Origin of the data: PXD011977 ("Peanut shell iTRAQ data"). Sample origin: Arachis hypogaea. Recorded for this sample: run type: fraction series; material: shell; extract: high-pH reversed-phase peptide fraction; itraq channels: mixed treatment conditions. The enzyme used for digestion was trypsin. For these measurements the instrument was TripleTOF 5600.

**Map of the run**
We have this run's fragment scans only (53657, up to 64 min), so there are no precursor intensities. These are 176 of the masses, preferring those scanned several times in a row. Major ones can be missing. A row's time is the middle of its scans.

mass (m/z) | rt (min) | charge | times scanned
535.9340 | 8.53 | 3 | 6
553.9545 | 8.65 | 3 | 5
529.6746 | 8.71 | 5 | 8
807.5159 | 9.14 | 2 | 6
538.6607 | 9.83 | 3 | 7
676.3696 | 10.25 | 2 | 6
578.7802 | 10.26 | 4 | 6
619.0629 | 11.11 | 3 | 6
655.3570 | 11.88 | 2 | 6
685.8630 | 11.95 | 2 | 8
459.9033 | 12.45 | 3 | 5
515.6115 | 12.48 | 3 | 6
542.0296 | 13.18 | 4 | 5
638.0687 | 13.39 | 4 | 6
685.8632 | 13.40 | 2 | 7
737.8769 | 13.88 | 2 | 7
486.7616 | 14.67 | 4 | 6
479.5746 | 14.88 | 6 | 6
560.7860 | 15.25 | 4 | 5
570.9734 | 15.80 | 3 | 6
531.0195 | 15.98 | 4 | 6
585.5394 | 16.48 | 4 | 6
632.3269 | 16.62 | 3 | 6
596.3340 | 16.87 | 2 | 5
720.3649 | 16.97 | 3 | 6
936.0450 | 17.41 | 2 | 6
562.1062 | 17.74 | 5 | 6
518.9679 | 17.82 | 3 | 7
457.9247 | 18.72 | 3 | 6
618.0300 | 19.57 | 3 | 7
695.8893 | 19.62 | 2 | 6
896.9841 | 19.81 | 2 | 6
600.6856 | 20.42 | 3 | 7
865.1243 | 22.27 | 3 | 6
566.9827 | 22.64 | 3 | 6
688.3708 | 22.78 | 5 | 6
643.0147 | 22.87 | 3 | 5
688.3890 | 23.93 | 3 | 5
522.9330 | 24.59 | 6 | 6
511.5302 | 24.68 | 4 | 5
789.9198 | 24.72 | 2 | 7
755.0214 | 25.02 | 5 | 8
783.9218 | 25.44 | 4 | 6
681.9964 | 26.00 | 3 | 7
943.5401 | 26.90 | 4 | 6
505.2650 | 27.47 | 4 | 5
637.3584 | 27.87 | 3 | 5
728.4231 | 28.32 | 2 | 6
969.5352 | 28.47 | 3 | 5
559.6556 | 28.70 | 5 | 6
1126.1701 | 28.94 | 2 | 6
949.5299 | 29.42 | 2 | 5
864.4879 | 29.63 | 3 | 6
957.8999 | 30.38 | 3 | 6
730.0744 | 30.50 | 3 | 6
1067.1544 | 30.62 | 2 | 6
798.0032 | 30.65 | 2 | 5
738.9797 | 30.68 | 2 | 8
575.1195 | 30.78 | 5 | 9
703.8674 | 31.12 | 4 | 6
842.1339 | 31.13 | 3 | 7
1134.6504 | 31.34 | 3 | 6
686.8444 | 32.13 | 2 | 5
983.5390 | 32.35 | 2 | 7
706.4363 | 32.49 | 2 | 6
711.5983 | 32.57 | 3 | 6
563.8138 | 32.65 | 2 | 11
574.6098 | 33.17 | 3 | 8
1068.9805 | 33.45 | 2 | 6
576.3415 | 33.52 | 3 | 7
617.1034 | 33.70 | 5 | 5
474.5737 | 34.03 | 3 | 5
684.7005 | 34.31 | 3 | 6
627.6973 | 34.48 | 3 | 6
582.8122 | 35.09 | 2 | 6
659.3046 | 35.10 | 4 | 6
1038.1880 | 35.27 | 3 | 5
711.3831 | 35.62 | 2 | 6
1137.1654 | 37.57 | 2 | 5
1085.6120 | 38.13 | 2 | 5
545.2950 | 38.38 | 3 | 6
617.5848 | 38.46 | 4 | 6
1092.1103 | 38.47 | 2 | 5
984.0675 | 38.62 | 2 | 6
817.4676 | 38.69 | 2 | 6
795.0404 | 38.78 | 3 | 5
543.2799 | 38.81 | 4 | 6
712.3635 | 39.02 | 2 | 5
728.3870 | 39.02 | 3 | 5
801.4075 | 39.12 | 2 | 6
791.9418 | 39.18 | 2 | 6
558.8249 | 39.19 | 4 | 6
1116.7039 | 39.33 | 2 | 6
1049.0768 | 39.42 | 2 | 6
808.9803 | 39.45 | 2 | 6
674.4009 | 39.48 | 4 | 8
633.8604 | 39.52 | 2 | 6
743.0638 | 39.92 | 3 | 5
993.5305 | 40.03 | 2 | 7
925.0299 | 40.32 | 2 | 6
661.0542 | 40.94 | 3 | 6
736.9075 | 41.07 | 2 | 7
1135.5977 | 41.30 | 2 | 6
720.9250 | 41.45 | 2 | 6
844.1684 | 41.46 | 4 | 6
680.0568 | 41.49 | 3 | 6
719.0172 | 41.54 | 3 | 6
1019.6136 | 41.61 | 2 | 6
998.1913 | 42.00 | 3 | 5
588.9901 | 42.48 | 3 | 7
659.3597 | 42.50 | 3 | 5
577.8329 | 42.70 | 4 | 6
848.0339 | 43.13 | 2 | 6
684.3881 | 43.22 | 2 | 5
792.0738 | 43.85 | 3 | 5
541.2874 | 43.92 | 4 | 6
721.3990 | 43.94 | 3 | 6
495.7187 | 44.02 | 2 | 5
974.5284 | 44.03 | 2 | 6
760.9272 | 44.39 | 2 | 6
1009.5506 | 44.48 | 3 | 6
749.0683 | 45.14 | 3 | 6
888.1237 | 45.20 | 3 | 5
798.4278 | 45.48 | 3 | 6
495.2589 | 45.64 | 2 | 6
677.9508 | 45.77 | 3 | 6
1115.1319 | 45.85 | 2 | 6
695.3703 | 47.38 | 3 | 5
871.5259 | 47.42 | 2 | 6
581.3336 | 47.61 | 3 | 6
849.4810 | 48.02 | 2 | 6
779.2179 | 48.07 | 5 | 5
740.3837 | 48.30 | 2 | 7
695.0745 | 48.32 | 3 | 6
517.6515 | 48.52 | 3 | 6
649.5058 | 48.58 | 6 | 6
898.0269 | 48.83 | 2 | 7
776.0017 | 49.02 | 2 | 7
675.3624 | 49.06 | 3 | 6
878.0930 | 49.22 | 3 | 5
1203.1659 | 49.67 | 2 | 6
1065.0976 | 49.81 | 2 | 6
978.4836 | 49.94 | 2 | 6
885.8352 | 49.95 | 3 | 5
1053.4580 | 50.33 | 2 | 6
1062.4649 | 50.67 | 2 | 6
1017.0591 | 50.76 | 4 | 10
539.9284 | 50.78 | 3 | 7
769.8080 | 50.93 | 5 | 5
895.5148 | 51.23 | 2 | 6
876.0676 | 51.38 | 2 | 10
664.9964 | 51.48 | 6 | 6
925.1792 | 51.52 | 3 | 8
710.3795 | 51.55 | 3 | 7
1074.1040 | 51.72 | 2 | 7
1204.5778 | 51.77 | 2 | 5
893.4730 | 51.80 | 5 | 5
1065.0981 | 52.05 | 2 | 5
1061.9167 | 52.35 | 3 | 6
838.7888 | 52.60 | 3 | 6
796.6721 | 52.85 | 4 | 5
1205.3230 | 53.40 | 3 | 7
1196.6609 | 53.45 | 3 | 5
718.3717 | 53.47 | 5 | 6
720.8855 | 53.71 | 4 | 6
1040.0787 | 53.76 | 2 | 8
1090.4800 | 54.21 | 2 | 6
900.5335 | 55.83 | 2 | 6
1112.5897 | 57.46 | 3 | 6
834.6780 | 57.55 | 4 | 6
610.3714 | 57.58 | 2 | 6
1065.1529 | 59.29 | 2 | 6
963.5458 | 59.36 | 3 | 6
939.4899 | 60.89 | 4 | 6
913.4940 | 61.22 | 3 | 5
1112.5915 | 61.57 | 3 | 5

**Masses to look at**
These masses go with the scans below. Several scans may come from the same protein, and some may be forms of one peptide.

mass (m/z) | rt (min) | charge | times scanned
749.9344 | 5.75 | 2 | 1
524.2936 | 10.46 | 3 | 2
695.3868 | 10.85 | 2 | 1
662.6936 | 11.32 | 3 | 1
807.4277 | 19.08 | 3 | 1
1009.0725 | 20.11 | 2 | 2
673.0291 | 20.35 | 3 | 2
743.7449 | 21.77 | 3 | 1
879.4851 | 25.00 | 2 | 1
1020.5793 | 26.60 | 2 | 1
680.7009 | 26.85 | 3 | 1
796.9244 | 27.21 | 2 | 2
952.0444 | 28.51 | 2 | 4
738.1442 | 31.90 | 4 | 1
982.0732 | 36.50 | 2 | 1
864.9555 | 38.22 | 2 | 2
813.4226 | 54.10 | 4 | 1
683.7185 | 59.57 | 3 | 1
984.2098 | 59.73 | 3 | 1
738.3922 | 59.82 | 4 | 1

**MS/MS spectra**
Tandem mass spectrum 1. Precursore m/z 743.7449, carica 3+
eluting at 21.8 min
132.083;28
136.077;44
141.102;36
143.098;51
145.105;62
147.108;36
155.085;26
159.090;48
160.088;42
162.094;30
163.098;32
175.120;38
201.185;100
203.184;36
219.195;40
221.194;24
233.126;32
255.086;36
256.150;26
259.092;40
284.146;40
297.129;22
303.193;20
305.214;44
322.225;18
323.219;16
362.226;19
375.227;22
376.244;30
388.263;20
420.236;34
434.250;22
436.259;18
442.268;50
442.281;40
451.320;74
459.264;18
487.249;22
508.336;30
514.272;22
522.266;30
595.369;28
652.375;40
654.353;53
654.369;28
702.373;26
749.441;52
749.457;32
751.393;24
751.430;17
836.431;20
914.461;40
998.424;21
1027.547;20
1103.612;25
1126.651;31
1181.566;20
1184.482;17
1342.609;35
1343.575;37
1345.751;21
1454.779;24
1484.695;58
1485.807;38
Suggested sequence: [iTRAQ8plex]-HPDPYIVPWAPGGSK[iTRAQ8plex] (99%)
Protein: NADH dehydrogenase [ubiquinone] 1 beta subcomplex subunit 9 (Ahy_B03g068033, A0A445A8E8)
Fragment matches:
451.320 y1+ +K[iTRAQ8plex]
595.369 y3+ +GS
749.441 y5+ +PG
375.227 y5++
1103.612 y8+ +PWA
442.268 b1+ +[iTRAQ8plex]-H
654.353 b3+ +PD
751.393 b4+ +P
914.461 b5+ +Y
1027.547 b6+ +I
514.272 b6++
136.077 Y immonium
159.090 W immonium
305.214 whole tag

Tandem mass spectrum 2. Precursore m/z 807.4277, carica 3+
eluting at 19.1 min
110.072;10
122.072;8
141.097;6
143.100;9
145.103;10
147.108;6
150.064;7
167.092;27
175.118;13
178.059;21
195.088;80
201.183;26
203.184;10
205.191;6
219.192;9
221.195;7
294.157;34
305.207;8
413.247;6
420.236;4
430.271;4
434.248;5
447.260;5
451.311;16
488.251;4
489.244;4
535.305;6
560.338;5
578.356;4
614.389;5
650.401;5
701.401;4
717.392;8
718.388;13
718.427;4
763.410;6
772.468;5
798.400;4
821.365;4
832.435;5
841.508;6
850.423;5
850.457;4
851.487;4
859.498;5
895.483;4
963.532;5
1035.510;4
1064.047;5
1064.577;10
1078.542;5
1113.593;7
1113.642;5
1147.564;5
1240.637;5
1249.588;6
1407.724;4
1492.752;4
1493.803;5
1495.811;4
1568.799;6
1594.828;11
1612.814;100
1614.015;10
Suggested sequence: GHVFEEMQRPGTPLYNIK[iTRAQ8plex] (60%)
Protein: Tr-type G domain-containing protein (Ahy_B08g091358, A0A444Y212), if the peptide is right
Fragment matches:
451.311 y1+ +K[iTRAQ8plex]
841.508 y4+ +YNI
1064.047 y15++
1113.593 y16++ +V
195.088 b2+ +GH
294.157 b3+ +V
167.092 a2+
488.251 PLYN internal
110.072 H immonium

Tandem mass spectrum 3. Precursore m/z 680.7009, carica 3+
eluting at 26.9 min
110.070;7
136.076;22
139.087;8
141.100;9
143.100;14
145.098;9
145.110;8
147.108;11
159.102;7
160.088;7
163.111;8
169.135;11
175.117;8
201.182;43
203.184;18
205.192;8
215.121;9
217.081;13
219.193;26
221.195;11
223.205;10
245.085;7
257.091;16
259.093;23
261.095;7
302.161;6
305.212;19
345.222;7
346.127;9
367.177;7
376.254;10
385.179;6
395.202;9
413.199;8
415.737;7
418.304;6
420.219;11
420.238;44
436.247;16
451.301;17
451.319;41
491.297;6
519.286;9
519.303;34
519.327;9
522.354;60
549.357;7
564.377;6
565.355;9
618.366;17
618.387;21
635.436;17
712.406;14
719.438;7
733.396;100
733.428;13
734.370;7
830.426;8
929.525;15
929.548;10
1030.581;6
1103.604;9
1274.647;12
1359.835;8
Suggested sequence: [iTRAQ8plex]-DVVDPVTDEMLAK[iTRAQ8plex] (99%)
Protein: DNA replication licensing factor MCM2 (Ahy_A01g001093, A0A445EM19)
Fragment matches:
451.319 y1+ +K[iTRAQ8plex]
522.354 y2+ +A
635.436 y3+ +L
420.238 b1+ +[iTRAQ8plex]-D
519.303 b2+ +V
618.366 b3+ +V
733.396 b4+ +D
929.525 b6+ +PV
1030.581 b7+ +T
1274.647 b9+ +DE
413.199 DPVT internal
305.212 whole tag

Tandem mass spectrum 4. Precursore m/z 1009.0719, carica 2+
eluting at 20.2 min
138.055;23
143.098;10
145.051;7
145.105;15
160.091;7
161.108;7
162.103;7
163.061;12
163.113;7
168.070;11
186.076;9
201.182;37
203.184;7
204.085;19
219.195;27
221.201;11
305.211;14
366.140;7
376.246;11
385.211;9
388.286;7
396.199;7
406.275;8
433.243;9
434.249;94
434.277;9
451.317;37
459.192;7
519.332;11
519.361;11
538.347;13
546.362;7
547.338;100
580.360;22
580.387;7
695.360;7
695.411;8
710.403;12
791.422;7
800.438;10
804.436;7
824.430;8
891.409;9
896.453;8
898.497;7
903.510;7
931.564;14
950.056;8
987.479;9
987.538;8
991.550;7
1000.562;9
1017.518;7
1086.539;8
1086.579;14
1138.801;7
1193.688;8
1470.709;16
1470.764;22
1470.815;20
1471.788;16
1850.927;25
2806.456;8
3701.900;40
Suggested sequence: [iTRAQ8plex]-EIPSSIVYEDEK[iTRAQ8plex] (99%)
Protein: HIT domain-containing protein (Ahy_B04g070775, A0A444ZIX8)
Fragment matches:
451.317 y1+ +K[iTRAQ8plex]
580.360 y2+ +E
824.430 y4+ +ED
987.479 y5+ +Y
1470.764 y10+
434.249 b1+ +[iTRAQ8plex]-E
547.338 b2+ +I
800.438 b5-H2O+
385.211 IPSS internal
305.211 whole tag

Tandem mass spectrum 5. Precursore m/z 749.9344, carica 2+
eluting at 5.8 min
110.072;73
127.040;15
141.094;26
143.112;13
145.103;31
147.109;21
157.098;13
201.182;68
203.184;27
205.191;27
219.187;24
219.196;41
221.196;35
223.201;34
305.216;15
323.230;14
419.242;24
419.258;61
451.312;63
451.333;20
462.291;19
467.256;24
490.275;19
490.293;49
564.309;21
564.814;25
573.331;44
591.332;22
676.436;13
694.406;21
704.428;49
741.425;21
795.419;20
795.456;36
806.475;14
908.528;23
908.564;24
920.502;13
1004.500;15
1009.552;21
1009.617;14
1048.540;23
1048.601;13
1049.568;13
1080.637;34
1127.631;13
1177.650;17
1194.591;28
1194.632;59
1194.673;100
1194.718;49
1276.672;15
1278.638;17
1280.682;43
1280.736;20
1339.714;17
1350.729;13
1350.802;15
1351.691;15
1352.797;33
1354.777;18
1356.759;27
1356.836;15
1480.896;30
Suggested sequence: [iTRAQ8plex]-NATLTNEK[iTRAQ8plex] (99%)
Protein: Tr-type G domain-containing protein (Ahy_B08g091358, A0A444Y212)
Fragment matches:
451.312 y1+ +K[iTRAQ8plex]
694.406 y3+ +NE
795.456 y4+ +T
908.528 y5+ +L
1080.637 y7+ +AT
419.258 b1+ +[iTRAQ8plex]-N
490.293 b2+ +A
591.332 b3+ +T
704.428 b4+ +L
1048.540 b7+ +TNE
573.331 b3-H2O+
462.291 a2+
741.425 precursor-NH3++

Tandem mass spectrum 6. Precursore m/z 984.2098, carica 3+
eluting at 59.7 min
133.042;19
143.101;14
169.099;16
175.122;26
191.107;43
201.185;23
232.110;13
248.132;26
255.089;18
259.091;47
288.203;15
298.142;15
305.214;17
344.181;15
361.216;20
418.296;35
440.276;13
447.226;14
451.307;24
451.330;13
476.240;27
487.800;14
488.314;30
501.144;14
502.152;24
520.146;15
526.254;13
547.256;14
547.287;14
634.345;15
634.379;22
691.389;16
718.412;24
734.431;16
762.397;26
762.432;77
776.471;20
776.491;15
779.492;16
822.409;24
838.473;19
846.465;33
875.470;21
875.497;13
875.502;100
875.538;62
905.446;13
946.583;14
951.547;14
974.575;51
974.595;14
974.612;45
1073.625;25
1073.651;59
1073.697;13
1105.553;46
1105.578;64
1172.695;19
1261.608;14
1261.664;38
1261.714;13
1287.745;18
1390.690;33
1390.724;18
Suggested sequence: [iTRAQ8plex]-ITDGALVVVDC[Carbamidomethyl]IEGVC[Carbamidomethyl]VQTETVLR (99%)
Protein: Tr-type G domain-containing protein (Ahy_B08g091358, A0A444Y212)
Fragment matches:
175.122 y1+ +R
288.203 y2+ +L
488.314 y4+ +TV
718.412 y6+ +TE
846.465 y7+ +Q
1105.578 y9+ +C[Carbamidomethyl]V
1261.664 y11+ +GV
1390.690 y12+ +E
418.296 b1+ +[iTRAQ8plex]-I
634.379 b3+ +TD
691.389 b4+ +G
762.432 b5+ +A
875.502 b6+ +L
974.575 b7+ +V
1073.651 b8+ +V
1287.745 b10+ +VD
734.431 a5+
946.583 a7+
133.042 C(cam) immonium
305.214 whole tag

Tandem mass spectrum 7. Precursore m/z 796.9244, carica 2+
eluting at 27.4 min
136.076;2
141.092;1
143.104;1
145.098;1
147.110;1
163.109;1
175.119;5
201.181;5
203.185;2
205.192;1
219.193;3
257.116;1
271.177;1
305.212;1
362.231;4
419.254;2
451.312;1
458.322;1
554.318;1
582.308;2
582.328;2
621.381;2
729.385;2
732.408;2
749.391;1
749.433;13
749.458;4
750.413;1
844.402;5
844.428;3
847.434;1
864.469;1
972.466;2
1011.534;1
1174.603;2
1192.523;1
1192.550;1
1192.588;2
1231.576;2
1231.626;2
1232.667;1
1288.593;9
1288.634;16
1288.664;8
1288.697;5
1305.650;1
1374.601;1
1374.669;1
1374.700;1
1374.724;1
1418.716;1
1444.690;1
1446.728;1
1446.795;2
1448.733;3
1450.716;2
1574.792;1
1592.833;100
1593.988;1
Suggested sequence: [iTRAQ8plex]-GGYFDQYGIIR (99%)
Protein: Glucose-6-phosphate 1-dehydrogenase (Ahy_A01g003929, A0A445EUJ0)
Fragment matches:
175.119 y1+ +R
621.381 y5+
749.433 y6+ +Q
864.469 y7+ +D
1011.534 y8+ +F
1174.603 y9+ +Y
1231.626 y10+ +G
362.231 b1+ +[iTRAQ8plex]-G
419.254 b2+ +G
582.328 b3+ +Y
729.385 b4+ +F
844.402 b5+ +D
972.466 b6+ +Q
1192.550 b8+ +YG
1305.650 b9+ +I
1418.716 b10+ +I
271.177 y2-NH3+
732.408 y6-NH3+
847.434 y7-NH3+
1288.634 b9-NH3+
554.318 a3+
1592.833 precursor+
136.076 Y immonium
305.212 whole tag

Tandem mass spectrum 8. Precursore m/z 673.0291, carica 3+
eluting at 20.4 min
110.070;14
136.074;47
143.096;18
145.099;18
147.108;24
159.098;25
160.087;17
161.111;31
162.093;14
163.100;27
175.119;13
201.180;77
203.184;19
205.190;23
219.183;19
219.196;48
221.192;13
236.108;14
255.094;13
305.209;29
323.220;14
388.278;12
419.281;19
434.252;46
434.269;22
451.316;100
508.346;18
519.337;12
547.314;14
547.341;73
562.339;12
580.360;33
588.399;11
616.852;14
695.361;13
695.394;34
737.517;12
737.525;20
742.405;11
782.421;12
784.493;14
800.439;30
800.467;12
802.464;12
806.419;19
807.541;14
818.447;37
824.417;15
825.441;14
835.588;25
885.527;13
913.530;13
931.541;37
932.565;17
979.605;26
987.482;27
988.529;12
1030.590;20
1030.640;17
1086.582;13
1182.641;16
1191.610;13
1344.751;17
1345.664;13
The same neutral mass as scan 4, at another charge and at about the same time. Recurring here: that scan's b1+, b2+, y1+, y2+, y4+ and y5+.
Suggested sequence: [iTRAQ8plex]-EIPSSIVYEDEK[iTRAQ8plex] (99%)
Protein: HIT domain-containing protein (Ahy_B04g070775, A0A444ZIX8)
Fragment matches:
451.316 y1+ +K[iTRAQ8plex]
580.360 y2+ +E
695.394 y3+ +D
824.417 y4+ +E
987.482 y5+ +Y
1086.582 y6+ +V
434.252 b1+ +[iTRAQ8plex]-E
547.341 b2+ +I
818.447 b5+ +PSS
931.541 b6+ +I
1030.590 b7+ +V
562.339 y2-H2O+
806.419 y4-H2O+
1182.641 y7-NH3+
800.439 b5-H2O+
913.530 b6-H2O+
519.337 a2+
136.074 Y immonium
305.209 whole tag

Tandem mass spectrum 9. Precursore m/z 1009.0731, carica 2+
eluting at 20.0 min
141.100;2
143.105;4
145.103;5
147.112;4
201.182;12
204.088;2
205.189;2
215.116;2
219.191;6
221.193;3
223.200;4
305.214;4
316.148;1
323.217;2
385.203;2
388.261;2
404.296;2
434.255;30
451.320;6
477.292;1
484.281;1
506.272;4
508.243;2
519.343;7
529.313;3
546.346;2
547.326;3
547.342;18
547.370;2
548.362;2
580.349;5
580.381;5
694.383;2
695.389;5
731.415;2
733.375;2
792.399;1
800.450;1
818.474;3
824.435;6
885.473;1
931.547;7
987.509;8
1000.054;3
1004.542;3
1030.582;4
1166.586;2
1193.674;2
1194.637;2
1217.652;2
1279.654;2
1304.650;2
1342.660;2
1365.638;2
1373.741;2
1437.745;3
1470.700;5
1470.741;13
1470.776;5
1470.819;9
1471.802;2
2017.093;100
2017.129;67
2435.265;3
Same precursor as scan 4 and at about the same time. The peaks in common include that scan's b1+, b2+, y1+, y4+ and y10+.
Suggested sequence: [iTRAQ8plex]-EIPSSIVYEDEK[iTRAQ8plex] (99%)
Protein: HIT domain-containing protein (Ahy_B04g070775, A0A444ZIX8)
Fragment matches:
451.320 y1+ +K[iTRAQ8plex]
695.389 y3+ +DE
824.435 y4+ +E
987.509 y5+ +Y
1470.776 y10+
434.255 b1+ +[iTRAQ8plex]-E
547.342 b2+ +I
731.415 b4+ +PS
931.547 b6+ +SI
1193.674 b8+ +VY
1437.745 b10+ +ED
800.450 b5-H2O+
519.343 a2+
1000.054 precursor-H2O++
2017.093 precursor+
484.281 PSSIV internal
305.214 whole tag

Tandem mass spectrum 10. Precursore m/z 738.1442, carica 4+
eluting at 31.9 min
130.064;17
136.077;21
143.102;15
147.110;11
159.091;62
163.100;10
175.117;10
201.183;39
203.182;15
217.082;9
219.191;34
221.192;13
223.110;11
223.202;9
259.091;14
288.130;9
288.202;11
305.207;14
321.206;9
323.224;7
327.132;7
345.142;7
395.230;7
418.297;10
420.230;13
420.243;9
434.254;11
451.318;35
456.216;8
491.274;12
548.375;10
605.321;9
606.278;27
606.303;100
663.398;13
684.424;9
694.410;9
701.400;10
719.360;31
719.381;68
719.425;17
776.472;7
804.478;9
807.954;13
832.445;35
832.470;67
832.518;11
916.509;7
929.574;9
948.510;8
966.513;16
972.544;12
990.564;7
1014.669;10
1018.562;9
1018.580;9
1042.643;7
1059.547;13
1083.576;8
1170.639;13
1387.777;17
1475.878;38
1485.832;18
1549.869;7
Suggested sequence: [iTRAQ8plex]-DADIIWTSEQVDEEMK[iTRAQ8plex]K[iTRAQ8plex] (99%)
Protein: Tubulin--tyrosine ligase-like protein 12 SET-like domain-containing protein (Ahy_B03g065413, A0A445A1I9)
Fragment matches:
451.318 y1+ +K[iTRAQ8plex]
1014.669 y3+ +MK[iTRAQ8plex]
1387.777 y6+ +DEE
807.954 y8++ +QV
966.513 y11++ +TSE
1059.547 y12++ +W
420.243 b1+ +[iTRAQ8plex]-D
491.274 b2+ +A
606.303 b3+ +D
719.381 b4+ +I
832.470 b5+ +I
1018.562 b6+ +W
804.478 a5+
327.132 SEQ-H2O internal
345.142 SEQ internal
159.091 W immonium

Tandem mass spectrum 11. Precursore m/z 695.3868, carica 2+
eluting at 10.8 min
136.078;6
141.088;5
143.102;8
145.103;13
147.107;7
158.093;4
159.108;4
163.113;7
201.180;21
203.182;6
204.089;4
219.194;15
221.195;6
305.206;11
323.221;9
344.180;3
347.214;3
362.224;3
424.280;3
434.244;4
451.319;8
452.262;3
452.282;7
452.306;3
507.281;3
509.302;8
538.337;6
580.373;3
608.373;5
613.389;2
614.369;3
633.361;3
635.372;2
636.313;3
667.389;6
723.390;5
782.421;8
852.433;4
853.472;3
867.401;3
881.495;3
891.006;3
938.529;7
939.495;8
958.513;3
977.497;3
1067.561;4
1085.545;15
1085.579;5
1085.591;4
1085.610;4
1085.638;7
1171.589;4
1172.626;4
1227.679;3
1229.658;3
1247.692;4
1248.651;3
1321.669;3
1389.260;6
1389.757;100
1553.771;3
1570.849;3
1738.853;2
Suggested sequence: [iTRAQ8plex]-FGVDESK[iTRAQ8plex] (85%)
Protein: Tr-type G domain-containing protein (Ahy_B08g091358, A0A444Y212)
Fragment matches:
451.319 y1+ +K[iTRAQ8plex]
667.389 y3+ +ES
782.421 y4+ +D
881.495 y5+ +V
452.282 b1+ +[iTRAQ8plex]-F
509.302 b2+ +G
608.373 b3+ +V
723.390 b4+ +D
852.433 b5+ +E
424.280 a1+
580.373 a3+

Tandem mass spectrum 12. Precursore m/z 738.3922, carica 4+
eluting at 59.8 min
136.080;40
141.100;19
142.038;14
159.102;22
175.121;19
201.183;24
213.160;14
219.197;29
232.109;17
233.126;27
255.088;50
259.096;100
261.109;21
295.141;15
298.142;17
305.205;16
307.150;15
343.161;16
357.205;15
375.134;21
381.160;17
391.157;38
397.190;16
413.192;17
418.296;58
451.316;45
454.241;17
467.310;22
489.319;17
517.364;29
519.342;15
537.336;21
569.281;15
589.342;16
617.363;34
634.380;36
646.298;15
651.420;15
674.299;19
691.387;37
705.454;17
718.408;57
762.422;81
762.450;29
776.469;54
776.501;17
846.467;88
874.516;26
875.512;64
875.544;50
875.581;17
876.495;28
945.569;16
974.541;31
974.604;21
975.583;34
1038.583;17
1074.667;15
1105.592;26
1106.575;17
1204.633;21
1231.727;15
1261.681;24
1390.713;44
Same neutral mass as scan 6, at another charge and at about the same time. Shared peaks include scan 6's b4+, b5+, b6+, y1+, y6+, y7+, y11+ and y12+.
Suggested sequence: [iTRAQ8plex]-ITDGALVVVDC[Carbamidomethyl]IEGVC[Carbamidomethyl]VQTETVLR (99%)
Protein: Tr-type G domain-containing protein (Ahy_B08g091358, A0A444Y212)
Fragment matches:
175.121 y1+ +R
617.363 y5+
718.408 y6+ +T
846.467 y7+ +Q
1204.633 y10+ +VC[Carbamidomethyl]V
1261.681 y11+ +G
1390.713 y12+ +E
418.296 b1+ +[iTRAQ8plex]-I
519.342 b2+ +T
634.380 b3+ +D
691.387 b4+ +G
762.422 b5+ +A
875.512 b6+ +L
375.134 VDC[Carbamidomethyl] internal

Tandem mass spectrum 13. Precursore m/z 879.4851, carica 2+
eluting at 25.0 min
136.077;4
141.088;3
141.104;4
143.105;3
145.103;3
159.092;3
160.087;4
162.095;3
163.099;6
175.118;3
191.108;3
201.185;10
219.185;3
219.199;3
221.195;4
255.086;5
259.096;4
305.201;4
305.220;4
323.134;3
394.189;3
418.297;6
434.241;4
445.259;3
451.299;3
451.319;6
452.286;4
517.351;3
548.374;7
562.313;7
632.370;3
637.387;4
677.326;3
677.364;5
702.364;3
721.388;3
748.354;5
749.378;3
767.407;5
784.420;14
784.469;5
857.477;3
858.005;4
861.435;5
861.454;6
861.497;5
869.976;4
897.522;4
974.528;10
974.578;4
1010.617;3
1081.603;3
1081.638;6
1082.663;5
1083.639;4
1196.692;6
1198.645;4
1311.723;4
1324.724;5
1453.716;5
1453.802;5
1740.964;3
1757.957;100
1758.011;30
Suggested sequence: [iTRAQ8plex]-EQDALIPLEQAAR (99%)
Protein: Structural maintenance of chromosomes protein (Ahy_A10g047678, A0A445B334)
Fragment matches:
175.118 y1+ +R
445.259 y4+ +QAA
784.420 y7+ +PLE
897.522 y8+ +I
1010.617 y9+ +L
1081.638 y10+ +A
1324.724 y12+ +QD
562.313 b2+ +[iTRAQ8plex]-EQ
861.454 b5+ +DAL
974.528 b6+ +I
767.407 y7-NH3+

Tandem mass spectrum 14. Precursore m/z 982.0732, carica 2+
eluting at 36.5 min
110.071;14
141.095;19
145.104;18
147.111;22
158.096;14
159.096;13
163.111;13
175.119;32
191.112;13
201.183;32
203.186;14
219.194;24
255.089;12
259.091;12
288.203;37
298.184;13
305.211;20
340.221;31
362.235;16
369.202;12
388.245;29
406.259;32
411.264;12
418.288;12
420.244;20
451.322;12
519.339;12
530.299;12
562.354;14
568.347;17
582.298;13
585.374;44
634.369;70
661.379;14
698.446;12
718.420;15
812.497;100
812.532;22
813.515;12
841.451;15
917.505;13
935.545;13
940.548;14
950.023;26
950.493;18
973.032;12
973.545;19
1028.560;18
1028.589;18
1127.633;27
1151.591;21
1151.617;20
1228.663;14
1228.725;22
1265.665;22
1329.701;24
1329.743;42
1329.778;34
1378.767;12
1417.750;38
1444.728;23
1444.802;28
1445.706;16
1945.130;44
Suggested sequence: [iTRAQ8plex]-TIDTTVTDNLPSIIR (99%)
Protein: Tubulin--tyrosine ligase-like protein 12 SET-like domain-containing protein (Ahy_B03g065413, A0A445A1I9)
Fragment matches:
175.119 y1+ +R
288.203 y2+ +I
585.374 y5+ +PSI
698.446 y6+ +L
812.497 y7+ +N
1028.560 y9+ +TD
1127.633 y10+ +V
1329.743 y12+ +TT
406.259 b1+ +[iTRAQ8plex]-T
519.339 b2+ +I
634.369 b3+ +D
935.545 b6+ +TTV
1151.617 b8+ +TD
1265.665 b9+ +N
568.347 y5-NH3+
973.032 precursor-H2O++
973.545 precursor-NH3++
305.211 whole tag

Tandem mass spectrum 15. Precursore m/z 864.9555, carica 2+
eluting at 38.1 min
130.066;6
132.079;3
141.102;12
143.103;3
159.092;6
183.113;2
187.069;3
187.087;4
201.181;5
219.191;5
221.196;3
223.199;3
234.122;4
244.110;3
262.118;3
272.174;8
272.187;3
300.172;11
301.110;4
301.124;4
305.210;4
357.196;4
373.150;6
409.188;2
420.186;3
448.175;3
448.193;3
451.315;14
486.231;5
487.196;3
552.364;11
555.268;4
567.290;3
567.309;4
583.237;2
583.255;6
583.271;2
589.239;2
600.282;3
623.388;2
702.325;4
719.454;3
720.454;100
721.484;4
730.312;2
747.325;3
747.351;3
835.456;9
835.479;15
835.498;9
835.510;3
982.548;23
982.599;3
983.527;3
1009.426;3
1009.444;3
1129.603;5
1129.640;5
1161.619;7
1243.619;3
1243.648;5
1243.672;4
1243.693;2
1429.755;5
Suggested sequence: LWGENFFDPATK[iTRAQ8plex] (99%)
Protein: Tr-type G domain-containing protein (Ahy_B08g091358, A0A444Y212)
Fragment matches:
451.315 y1+ +K[iTRAQ8plex]
552.364 y2+ +T
720.454 y4+ +PA
835.479 y5+ +D
982.548 y6+ +F
1129.603 y7+ +F
1243.672 y8+ +N
1429.755 y10+ +GE
300.172 b2+ +LW
357.196 b3+ +G
486.231 b4+ +E
600.282 b5+ +N
747.351 b6+ +F
1009.444 b8+ +FD
583.255 b5-NH3+
730.312 b6-NH3+
272.174 a2+
187.069 GE internal
234.122 NF-CO internal
244.110 WG internal
262.118 NF internal
373.150 WGE internal
409.188 NFF internal
487.196 WGEN internal
159.092 W immonium
305.210 whole tag

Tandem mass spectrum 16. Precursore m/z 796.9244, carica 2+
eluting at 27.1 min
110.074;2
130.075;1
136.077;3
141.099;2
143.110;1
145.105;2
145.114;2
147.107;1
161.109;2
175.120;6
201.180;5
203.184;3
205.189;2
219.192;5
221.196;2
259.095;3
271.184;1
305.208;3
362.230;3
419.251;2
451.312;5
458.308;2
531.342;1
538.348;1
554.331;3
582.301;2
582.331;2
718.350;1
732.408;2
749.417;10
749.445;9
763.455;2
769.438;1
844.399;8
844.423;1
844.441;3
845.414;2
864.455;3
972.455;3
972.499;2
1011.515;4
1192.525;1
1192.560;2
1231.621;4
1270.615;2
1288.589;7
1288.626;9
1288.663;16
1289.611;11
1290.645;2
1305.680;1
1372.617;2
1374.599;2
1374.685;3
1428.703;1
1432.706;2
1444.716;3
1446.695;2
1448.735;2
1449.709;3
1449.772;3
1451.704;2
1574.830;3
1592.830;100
Same precursor as scan 7 and at about the same time. The peaks in common include scan 7's b2+, b6+, b8+, y1+, y6+, y7+, y8+ and y10+.
Suggested sequence: [iTRAQ8plex]-GGYFDQYGIIR (99%)
Protein: Glucose-6-phosphate 1-dehydrogenase (Ahy_A01g003929, A0A445EUJ0)
Fragment matches:
175.120 y1+ +R
458.308 y4+ +GII
749.417 y6+ +QY
864.455 y7+ +D
1011.515 y8+ +F
1231.621 y10+ +GY
362.230 b1+ +[iTRAQ8plex]-G
419.251 b2+ +G
844.423 b5+ +YFD
972.455 b6+ +Q
1192.560 b8+ +YG
732.408 y6-NH3+
1288.626 b9-NH3+
554.331 a3+
1592.830 precursor+
136.077 Y immonium

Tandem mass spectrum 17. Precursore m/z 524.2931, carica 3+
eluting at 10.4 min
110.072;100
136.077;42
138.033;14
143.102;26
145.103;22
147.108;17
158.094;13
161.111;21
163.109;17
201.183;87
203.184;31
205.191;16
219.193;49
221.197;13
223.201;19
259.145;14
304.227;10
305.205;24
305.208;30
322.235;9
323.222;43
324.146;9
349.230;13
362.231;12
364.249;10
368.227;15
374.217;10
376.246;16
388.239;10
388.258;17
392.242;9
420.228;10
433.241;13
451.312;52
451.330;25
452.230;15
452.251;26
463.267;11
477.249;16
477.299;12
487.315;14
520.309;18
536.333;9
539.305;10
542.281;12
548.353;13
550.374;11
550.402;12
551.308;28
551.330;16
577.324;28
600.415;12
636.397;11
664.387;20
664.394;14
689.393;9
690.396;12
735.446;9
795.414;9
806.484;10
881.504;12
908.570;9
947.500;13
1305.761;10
Suggested sequence: [iTRAQ8plex]-SAGGIGVSVHNIR (90%)
Protein: Ribonucleoside-diphosphate reductase (Ahy_B03g063582, A0A444ZXS7)
Fragment matches:
539.305 y4+
881.504 y8+
392.242 b1+ +[iTRAQ8plex]-S
520.309 b3+ +AG
577.324 b4+ +G
690.396 b5+ +I
158.094 y1-NH3+
364.249 a1+
110.072 H immonium

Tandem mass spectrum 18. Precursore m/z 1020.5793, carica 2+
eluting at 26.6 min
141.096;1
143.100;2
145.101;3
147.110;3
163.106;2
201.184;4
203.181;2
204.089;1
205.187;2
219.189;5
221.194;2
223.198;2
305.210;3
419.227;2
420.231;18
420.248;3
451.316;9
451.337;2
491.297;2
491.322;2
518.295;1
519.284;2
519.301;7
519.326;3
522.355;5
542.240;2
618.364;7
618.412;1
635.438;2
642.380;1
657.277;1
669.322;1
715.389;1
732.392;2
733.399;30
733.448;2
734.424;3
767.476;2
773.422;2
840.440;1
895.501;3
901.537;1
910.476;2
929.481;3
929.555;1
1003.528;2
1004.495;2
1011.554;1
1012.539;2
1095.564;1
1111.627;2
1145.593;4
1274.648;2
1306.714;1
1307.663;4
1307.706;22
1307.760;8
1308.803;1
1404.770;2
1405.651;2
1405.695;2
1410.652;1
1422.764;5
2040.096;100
The same neutral mass as scan 3, in a different charge state and at about the same time. Shared peaks include that scan's b1+, b2+, b3+, b4+, b9+, y1+, y2+ and y3+.
Suggested sequence: [iTRAQ8plex]-DVVDPVTDEMLAK[iTRAQ8plex] (99%)
Protein: DNA replication licensing factor MCM2 (Ahy_A01g001093, A0A445EM19)
Fragment matches:
451.316 y1+ +K[iTRAQ8plex]
522.355 y2+ +A
635.438 y3+ +L
1307.706 y9+
1422.764 y10+ +D
420.248 b1+ +[iTRAQ8plex]-D
519.301 b2+ +V
618.364 b3+ +V
733.399 b4+ +D
1145.593 b8+
1274.648 b9+ +E
1405.695 b10+ +M
618.412 y3-NH3+
715.389 b4-H2O+
491.322 a2+
1011.554 precursor-H2O++
2040.096 precursor+
542.240 PVTDE internal
305.210 whole tag

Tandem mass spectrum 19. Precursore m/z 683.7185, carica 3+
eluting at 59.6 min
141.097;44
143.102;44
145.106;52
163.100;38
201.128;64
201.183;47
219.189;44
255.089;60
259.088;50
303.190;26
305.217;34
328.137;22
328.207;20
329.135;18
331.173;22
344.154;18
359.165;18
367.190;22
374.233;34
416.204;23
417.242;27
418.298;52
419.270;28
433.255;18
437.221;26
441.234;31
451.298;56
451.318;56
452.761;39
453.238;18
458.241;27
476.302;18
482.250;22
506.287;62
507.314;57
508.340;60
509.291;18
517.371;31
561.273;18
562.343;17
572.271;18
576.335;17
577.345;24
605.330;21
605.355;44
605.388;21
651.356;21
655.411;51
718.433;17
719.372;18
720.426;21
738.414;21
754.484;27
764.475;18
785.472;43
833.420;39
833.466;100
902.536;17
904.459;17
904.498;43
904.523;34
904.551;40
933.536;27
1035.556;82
Suggested sequence: [iTRAQ8plex]-SNVIDAMLFVFGK[iTRAQ8plex] (99%)
Protein: Structural maintenance of chromosomes protein (Ahy_A10g047678, A0A445B334)
Fragment matches:
451.318 y1+ +K[iTRAQ8plex]
508.340 y2+ +G
655.411 y3+ +F
328.207 y3++
506.287 b2+ +[iTRAQ8plex]-SN
605.355 b3+ +V
718.433 b4+ +I
833.466 b5+ +D
904.498 b6+ +A

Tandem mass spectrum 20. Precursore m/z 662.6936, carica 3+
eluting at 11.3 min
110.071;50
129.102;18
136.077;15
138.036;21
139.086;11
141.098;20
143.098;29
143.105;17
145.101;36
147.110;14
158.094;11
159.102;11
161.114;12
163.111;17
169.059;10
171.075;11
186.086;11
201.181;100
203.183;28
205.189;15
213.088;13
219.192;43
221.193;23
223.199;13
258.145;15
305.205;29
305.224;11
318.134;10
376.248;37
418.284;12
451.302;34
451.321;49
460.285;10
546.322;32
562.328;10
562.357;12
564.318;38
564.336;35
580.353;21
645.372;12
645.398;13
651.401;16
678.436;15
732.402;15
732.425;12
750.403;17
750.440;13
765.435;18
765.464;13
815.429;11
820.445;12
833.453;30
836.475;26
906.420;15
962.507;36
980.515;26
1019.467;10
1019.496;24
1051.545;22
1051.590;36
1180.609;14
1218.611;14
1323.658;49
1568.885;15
Suggested sequence: [iTRAQ8plex]-ATSVSTEAVANAEK[iTRAQ8plex] (99%)
Protein: Structural maintenance of chromosomes protein (Ahy_A10g047678, A0A445B334)
Fragment matches:
451.321 y1+ +K[iTRAQ8plex]
580.353 y2+ +E
651.401 y3+ +A
765.435 y4+ +N
836.475 y5+ +A
376.248 b1+ +[iTRAQ8plex]-A
564.336 b3+ +TS
750.440 b5+ +VS
980.515 b7+ +TE
1051.545 b8+ +A
562.357 y2-H2O+
546.322 b3-H2O+
645.398 b4-H2O+
732.425 b5-H2O+
833.453 b6-H2O+
962.507 b7-H2O+

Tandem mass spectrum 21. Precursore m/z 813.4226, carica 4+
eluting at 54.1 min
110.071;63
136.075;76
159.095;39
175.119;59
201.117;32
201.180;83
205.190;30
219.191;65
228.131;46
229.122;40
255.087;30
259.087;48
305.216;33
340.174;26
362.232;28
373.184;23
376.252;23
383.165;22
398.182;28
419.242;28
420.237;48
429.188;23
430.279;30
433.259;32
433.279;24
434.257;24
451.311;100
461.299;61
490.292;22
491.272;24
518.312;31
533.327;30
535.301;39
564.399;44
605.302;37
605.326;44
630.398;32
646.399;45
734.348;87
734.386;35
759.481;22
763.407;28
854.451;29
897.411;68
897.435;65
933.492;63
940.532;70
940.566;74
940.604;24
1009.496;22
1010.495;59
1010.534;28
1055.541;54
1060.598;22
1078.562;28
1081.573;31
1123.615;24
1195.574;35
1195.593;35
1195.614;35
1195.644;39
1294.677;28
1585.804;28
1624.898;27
Suggested sequence: [iTRAQ8plex]-QGN[Deamidated]EYLINLIDSPGHVDFSSEVTAALR (75%); or [iTRAQ8plex]-Q[Deamidated]GNEYLINLIDSPGHVDFSSEVTAALR (20%)
The site of the modification is ambiguous.
Protein: Tr-type G domain-containing protein (Ahy_B08g091358, A0A444Y212)
Fragment matches, assuming the first:
175.119 y1+ +R
430.279 y4+ +AAL
630.398 y6+ +VT
933.492 y9+ +SSE
1195.593 y11+ +DF
1294.677 y12+ +V
1585.804 y15+ +PGH
433.279 b1+ +[iTRAQ8plex]-Q
490.292 b2+ +G
605.326 b3+ +N[Deamidated]
734.348 b4+ +E
897.435 b5+ +Y
1010.495 b6+ +L
1123.615 b7+ +I
1055.541 y20-H2O++
110.071 H immonium
136.075 Y immonium
305.216 whole tag

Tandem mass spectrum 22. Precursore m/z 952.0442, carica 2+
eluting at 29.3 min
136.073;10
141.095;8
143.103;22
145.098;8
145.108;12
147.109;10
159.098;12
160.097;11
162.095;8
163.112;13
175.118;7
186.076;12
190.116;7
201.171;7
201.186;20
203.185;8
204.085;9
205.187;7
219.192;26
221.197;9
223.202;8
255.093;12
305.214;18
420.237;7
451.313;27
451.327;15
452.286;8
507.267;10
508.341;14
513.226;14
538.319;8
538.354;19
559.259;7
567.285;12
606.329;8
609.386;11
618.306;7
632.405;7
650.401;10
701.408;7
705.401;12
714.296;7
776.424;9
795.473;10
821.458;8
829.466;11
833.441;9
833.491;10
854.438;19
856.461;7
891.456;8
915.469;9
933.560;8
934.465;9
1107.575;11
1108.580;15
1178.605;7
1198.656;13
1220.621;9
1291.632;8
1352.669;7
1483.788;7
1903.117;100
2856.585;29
Suggested sequence: [iTRAQ8plex]-DSVVAGFQWASK[iTRAQ8plex] (99%)
Protein: Tr-type G domain-containing protein (Ahy_B08g091358, A0A444Y212)
Fragment matches:
451.313 y1+ +K[iTRAQ8plex]
538.354 y2+ +S
609.386 y3+ +A
795.473 y4+ +W
1198.656 y8+
1483.788 y11+ +SVV
420.237 b1+ +[iTRAQ8plex]-D
507.267 b2+ +S
606.329 b3+ +V
705.401 b4+ +V
1108.580 b8+

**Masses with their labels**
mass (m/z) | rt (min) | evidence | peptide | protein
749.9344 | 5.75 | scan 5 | [iTRAQ8plex]-NATLTNEK[iTRAQ8plex] | Tr-type G domain-containing protein (A0A444Y212)
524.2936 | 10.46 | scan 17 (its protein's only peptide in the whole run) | [iTRAQ8plex]-SAGGIGVSVHNIR | Ribonucleoside-diphosphate reductase (A0A444ZXS7) (rests on one peptide)
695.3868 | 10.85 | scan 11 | [iTRAQ8plex]-FGVDESK[iTRAQ8plex] | Tr-type G domain-containing protein (A0A444Y212)
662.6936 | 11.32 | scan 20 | [iTRAQ8plex]-ATSVSTEAVANAEK[iTRAQ8plex] | Structural maintenance of chromosomes protein (A0A445B334)
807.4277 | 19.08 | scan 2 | GHVFEEMQRPGTPLYNIK[iTRAQ8plex] (uncertain) | Tr-type G domain-containing protein (A0A444Y212), if the peptide is right
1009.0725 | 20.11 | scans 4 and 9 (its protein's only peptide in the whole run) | [iTRAQ8plex]-EIPSSIVYEDEK[iTRAQ8plex] | HIT domain-containing protein (A0A444ZIX8) (rests on one peptide)
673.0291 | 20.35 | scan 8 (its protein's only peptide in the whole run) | [iTRAQ8plex]-EIPSSIVYEDEK[iTRAQ8plex] | HIT domain-containing protein (A0A444ZIX8) (rests on one peptide)
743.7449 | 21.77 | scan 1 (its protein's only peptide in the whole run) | [iTRAQ8plex]-HPDPYIVPWAPGGSK[iTRAQ8plex] | NADH dehydrogenase [ubiquinone] 1 beta subcomplex subunit 9 (A0A445A8E8) (rests on one peptide)
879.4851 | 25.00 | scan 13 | [iTRAQ8plex]-EQDALIPLEQAAR | Structural maintenance of chromosomes protein (A0A445B334)
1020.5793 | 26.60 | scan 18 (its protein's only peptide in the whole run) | [iTRAQ8plex]-DVVDPVTDEMLAK[iTRAQ8plex] | DNA replication licensing factor MCM2 (A0A445EM19) (rests on one peptide)
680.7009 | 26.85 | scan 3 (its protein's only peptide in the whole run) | [iTRAQ8plex]-DVVDPVTDEMLAK[iTRAQ8plex] | DNA replication licensing factor MCM2 (A0A445EM19) (rests on one peptide)
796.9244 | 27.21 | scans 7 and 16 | [iTRAQ8plex]-GGYFDQYGIIR | Glucose-6-phosphate 1-dehydrogenase (A0A445EUJ0)
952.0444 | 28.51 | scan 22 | [iTRAQ8plex]-DSVVAGFQWASK[iTRAQ8plex] | Tr-type G domain-containing protein (A0A444Y212)
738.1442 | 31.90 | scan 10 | [iTRAQ8plex]-DADIIWTSEQVDEEMK[iTRAQ8plex]K[iTRAQ8plex] | Tubulin--tyrosine ligase-like protein 12 SET-like domain-containing protein (A0A445A1I9)
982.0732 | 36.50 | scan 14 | [iTRAQ8plex]-TIDTTVTDNLPSIIR | Tubulin--tyrosine ligase-like protein 12 SET-like domain-containing protein (A0A445A1I9)
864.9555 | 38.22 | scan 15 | LWGENFFDPATK[iTRAQ8plex] | Tr-type G domain-containing protein (A0A444Y212)
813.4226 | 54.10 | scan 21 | [iTRAQ8plex]-QGN[Deamidated]EYLINLIDSPGHVDFSSEVTAALR (site uncertain) | Tr-type G domain-containing protein (A0A444Y212)
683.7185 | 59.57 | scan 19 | [iTRAQ8plex]-SNVIDAMLFVFGK[iTRAQ8plex] | Structural maintenance of chromosomes protein (A0A445B334)
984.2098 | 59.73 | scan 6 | [iTRAQ8plex]-ITDGALVVVDC[Carbamidomethyl]IEGVC[Carbamidomethyl]VQTETVLR | Tr-type G domain-containing protein (A0A444Y212)
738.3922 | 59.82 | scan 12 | [iTRAQ8plex]-ITDGALVVVDC[Carbamidomethyl]IEGVC[Carbamidomethyl]VQTETVLR | Tr-type G domain-containing protein (A0A444Y212)

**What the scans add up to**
- Scans 5, 6, 11, 12, 15, 21 and 22: 6 peptides of Tr-type G domain-containing protein (Ahy_B08g091358, A0A444Y212). These scans cover residues 223-273, 362-368, 373-384, 593-600 and 791-802 of its 972 residues. Scan 2 may belong here too.
- Scans 10 and 14: 2 peptides of Tubulin--tyrosine ligase-like protein 12 SET-like domain-containing protein (Ahy_B03g065413, A0A445A1I9). These scans cover residues 566-582 and 660-674 of its 876 residues.
- Scans 13, 19 and 20: 3 peptides of Structural maintenance of chromosomes protein (Ahy_A10g047678, A0A445B334). These scans cover residues 56-68, 538-550 and 741-754 of its 1271 residues.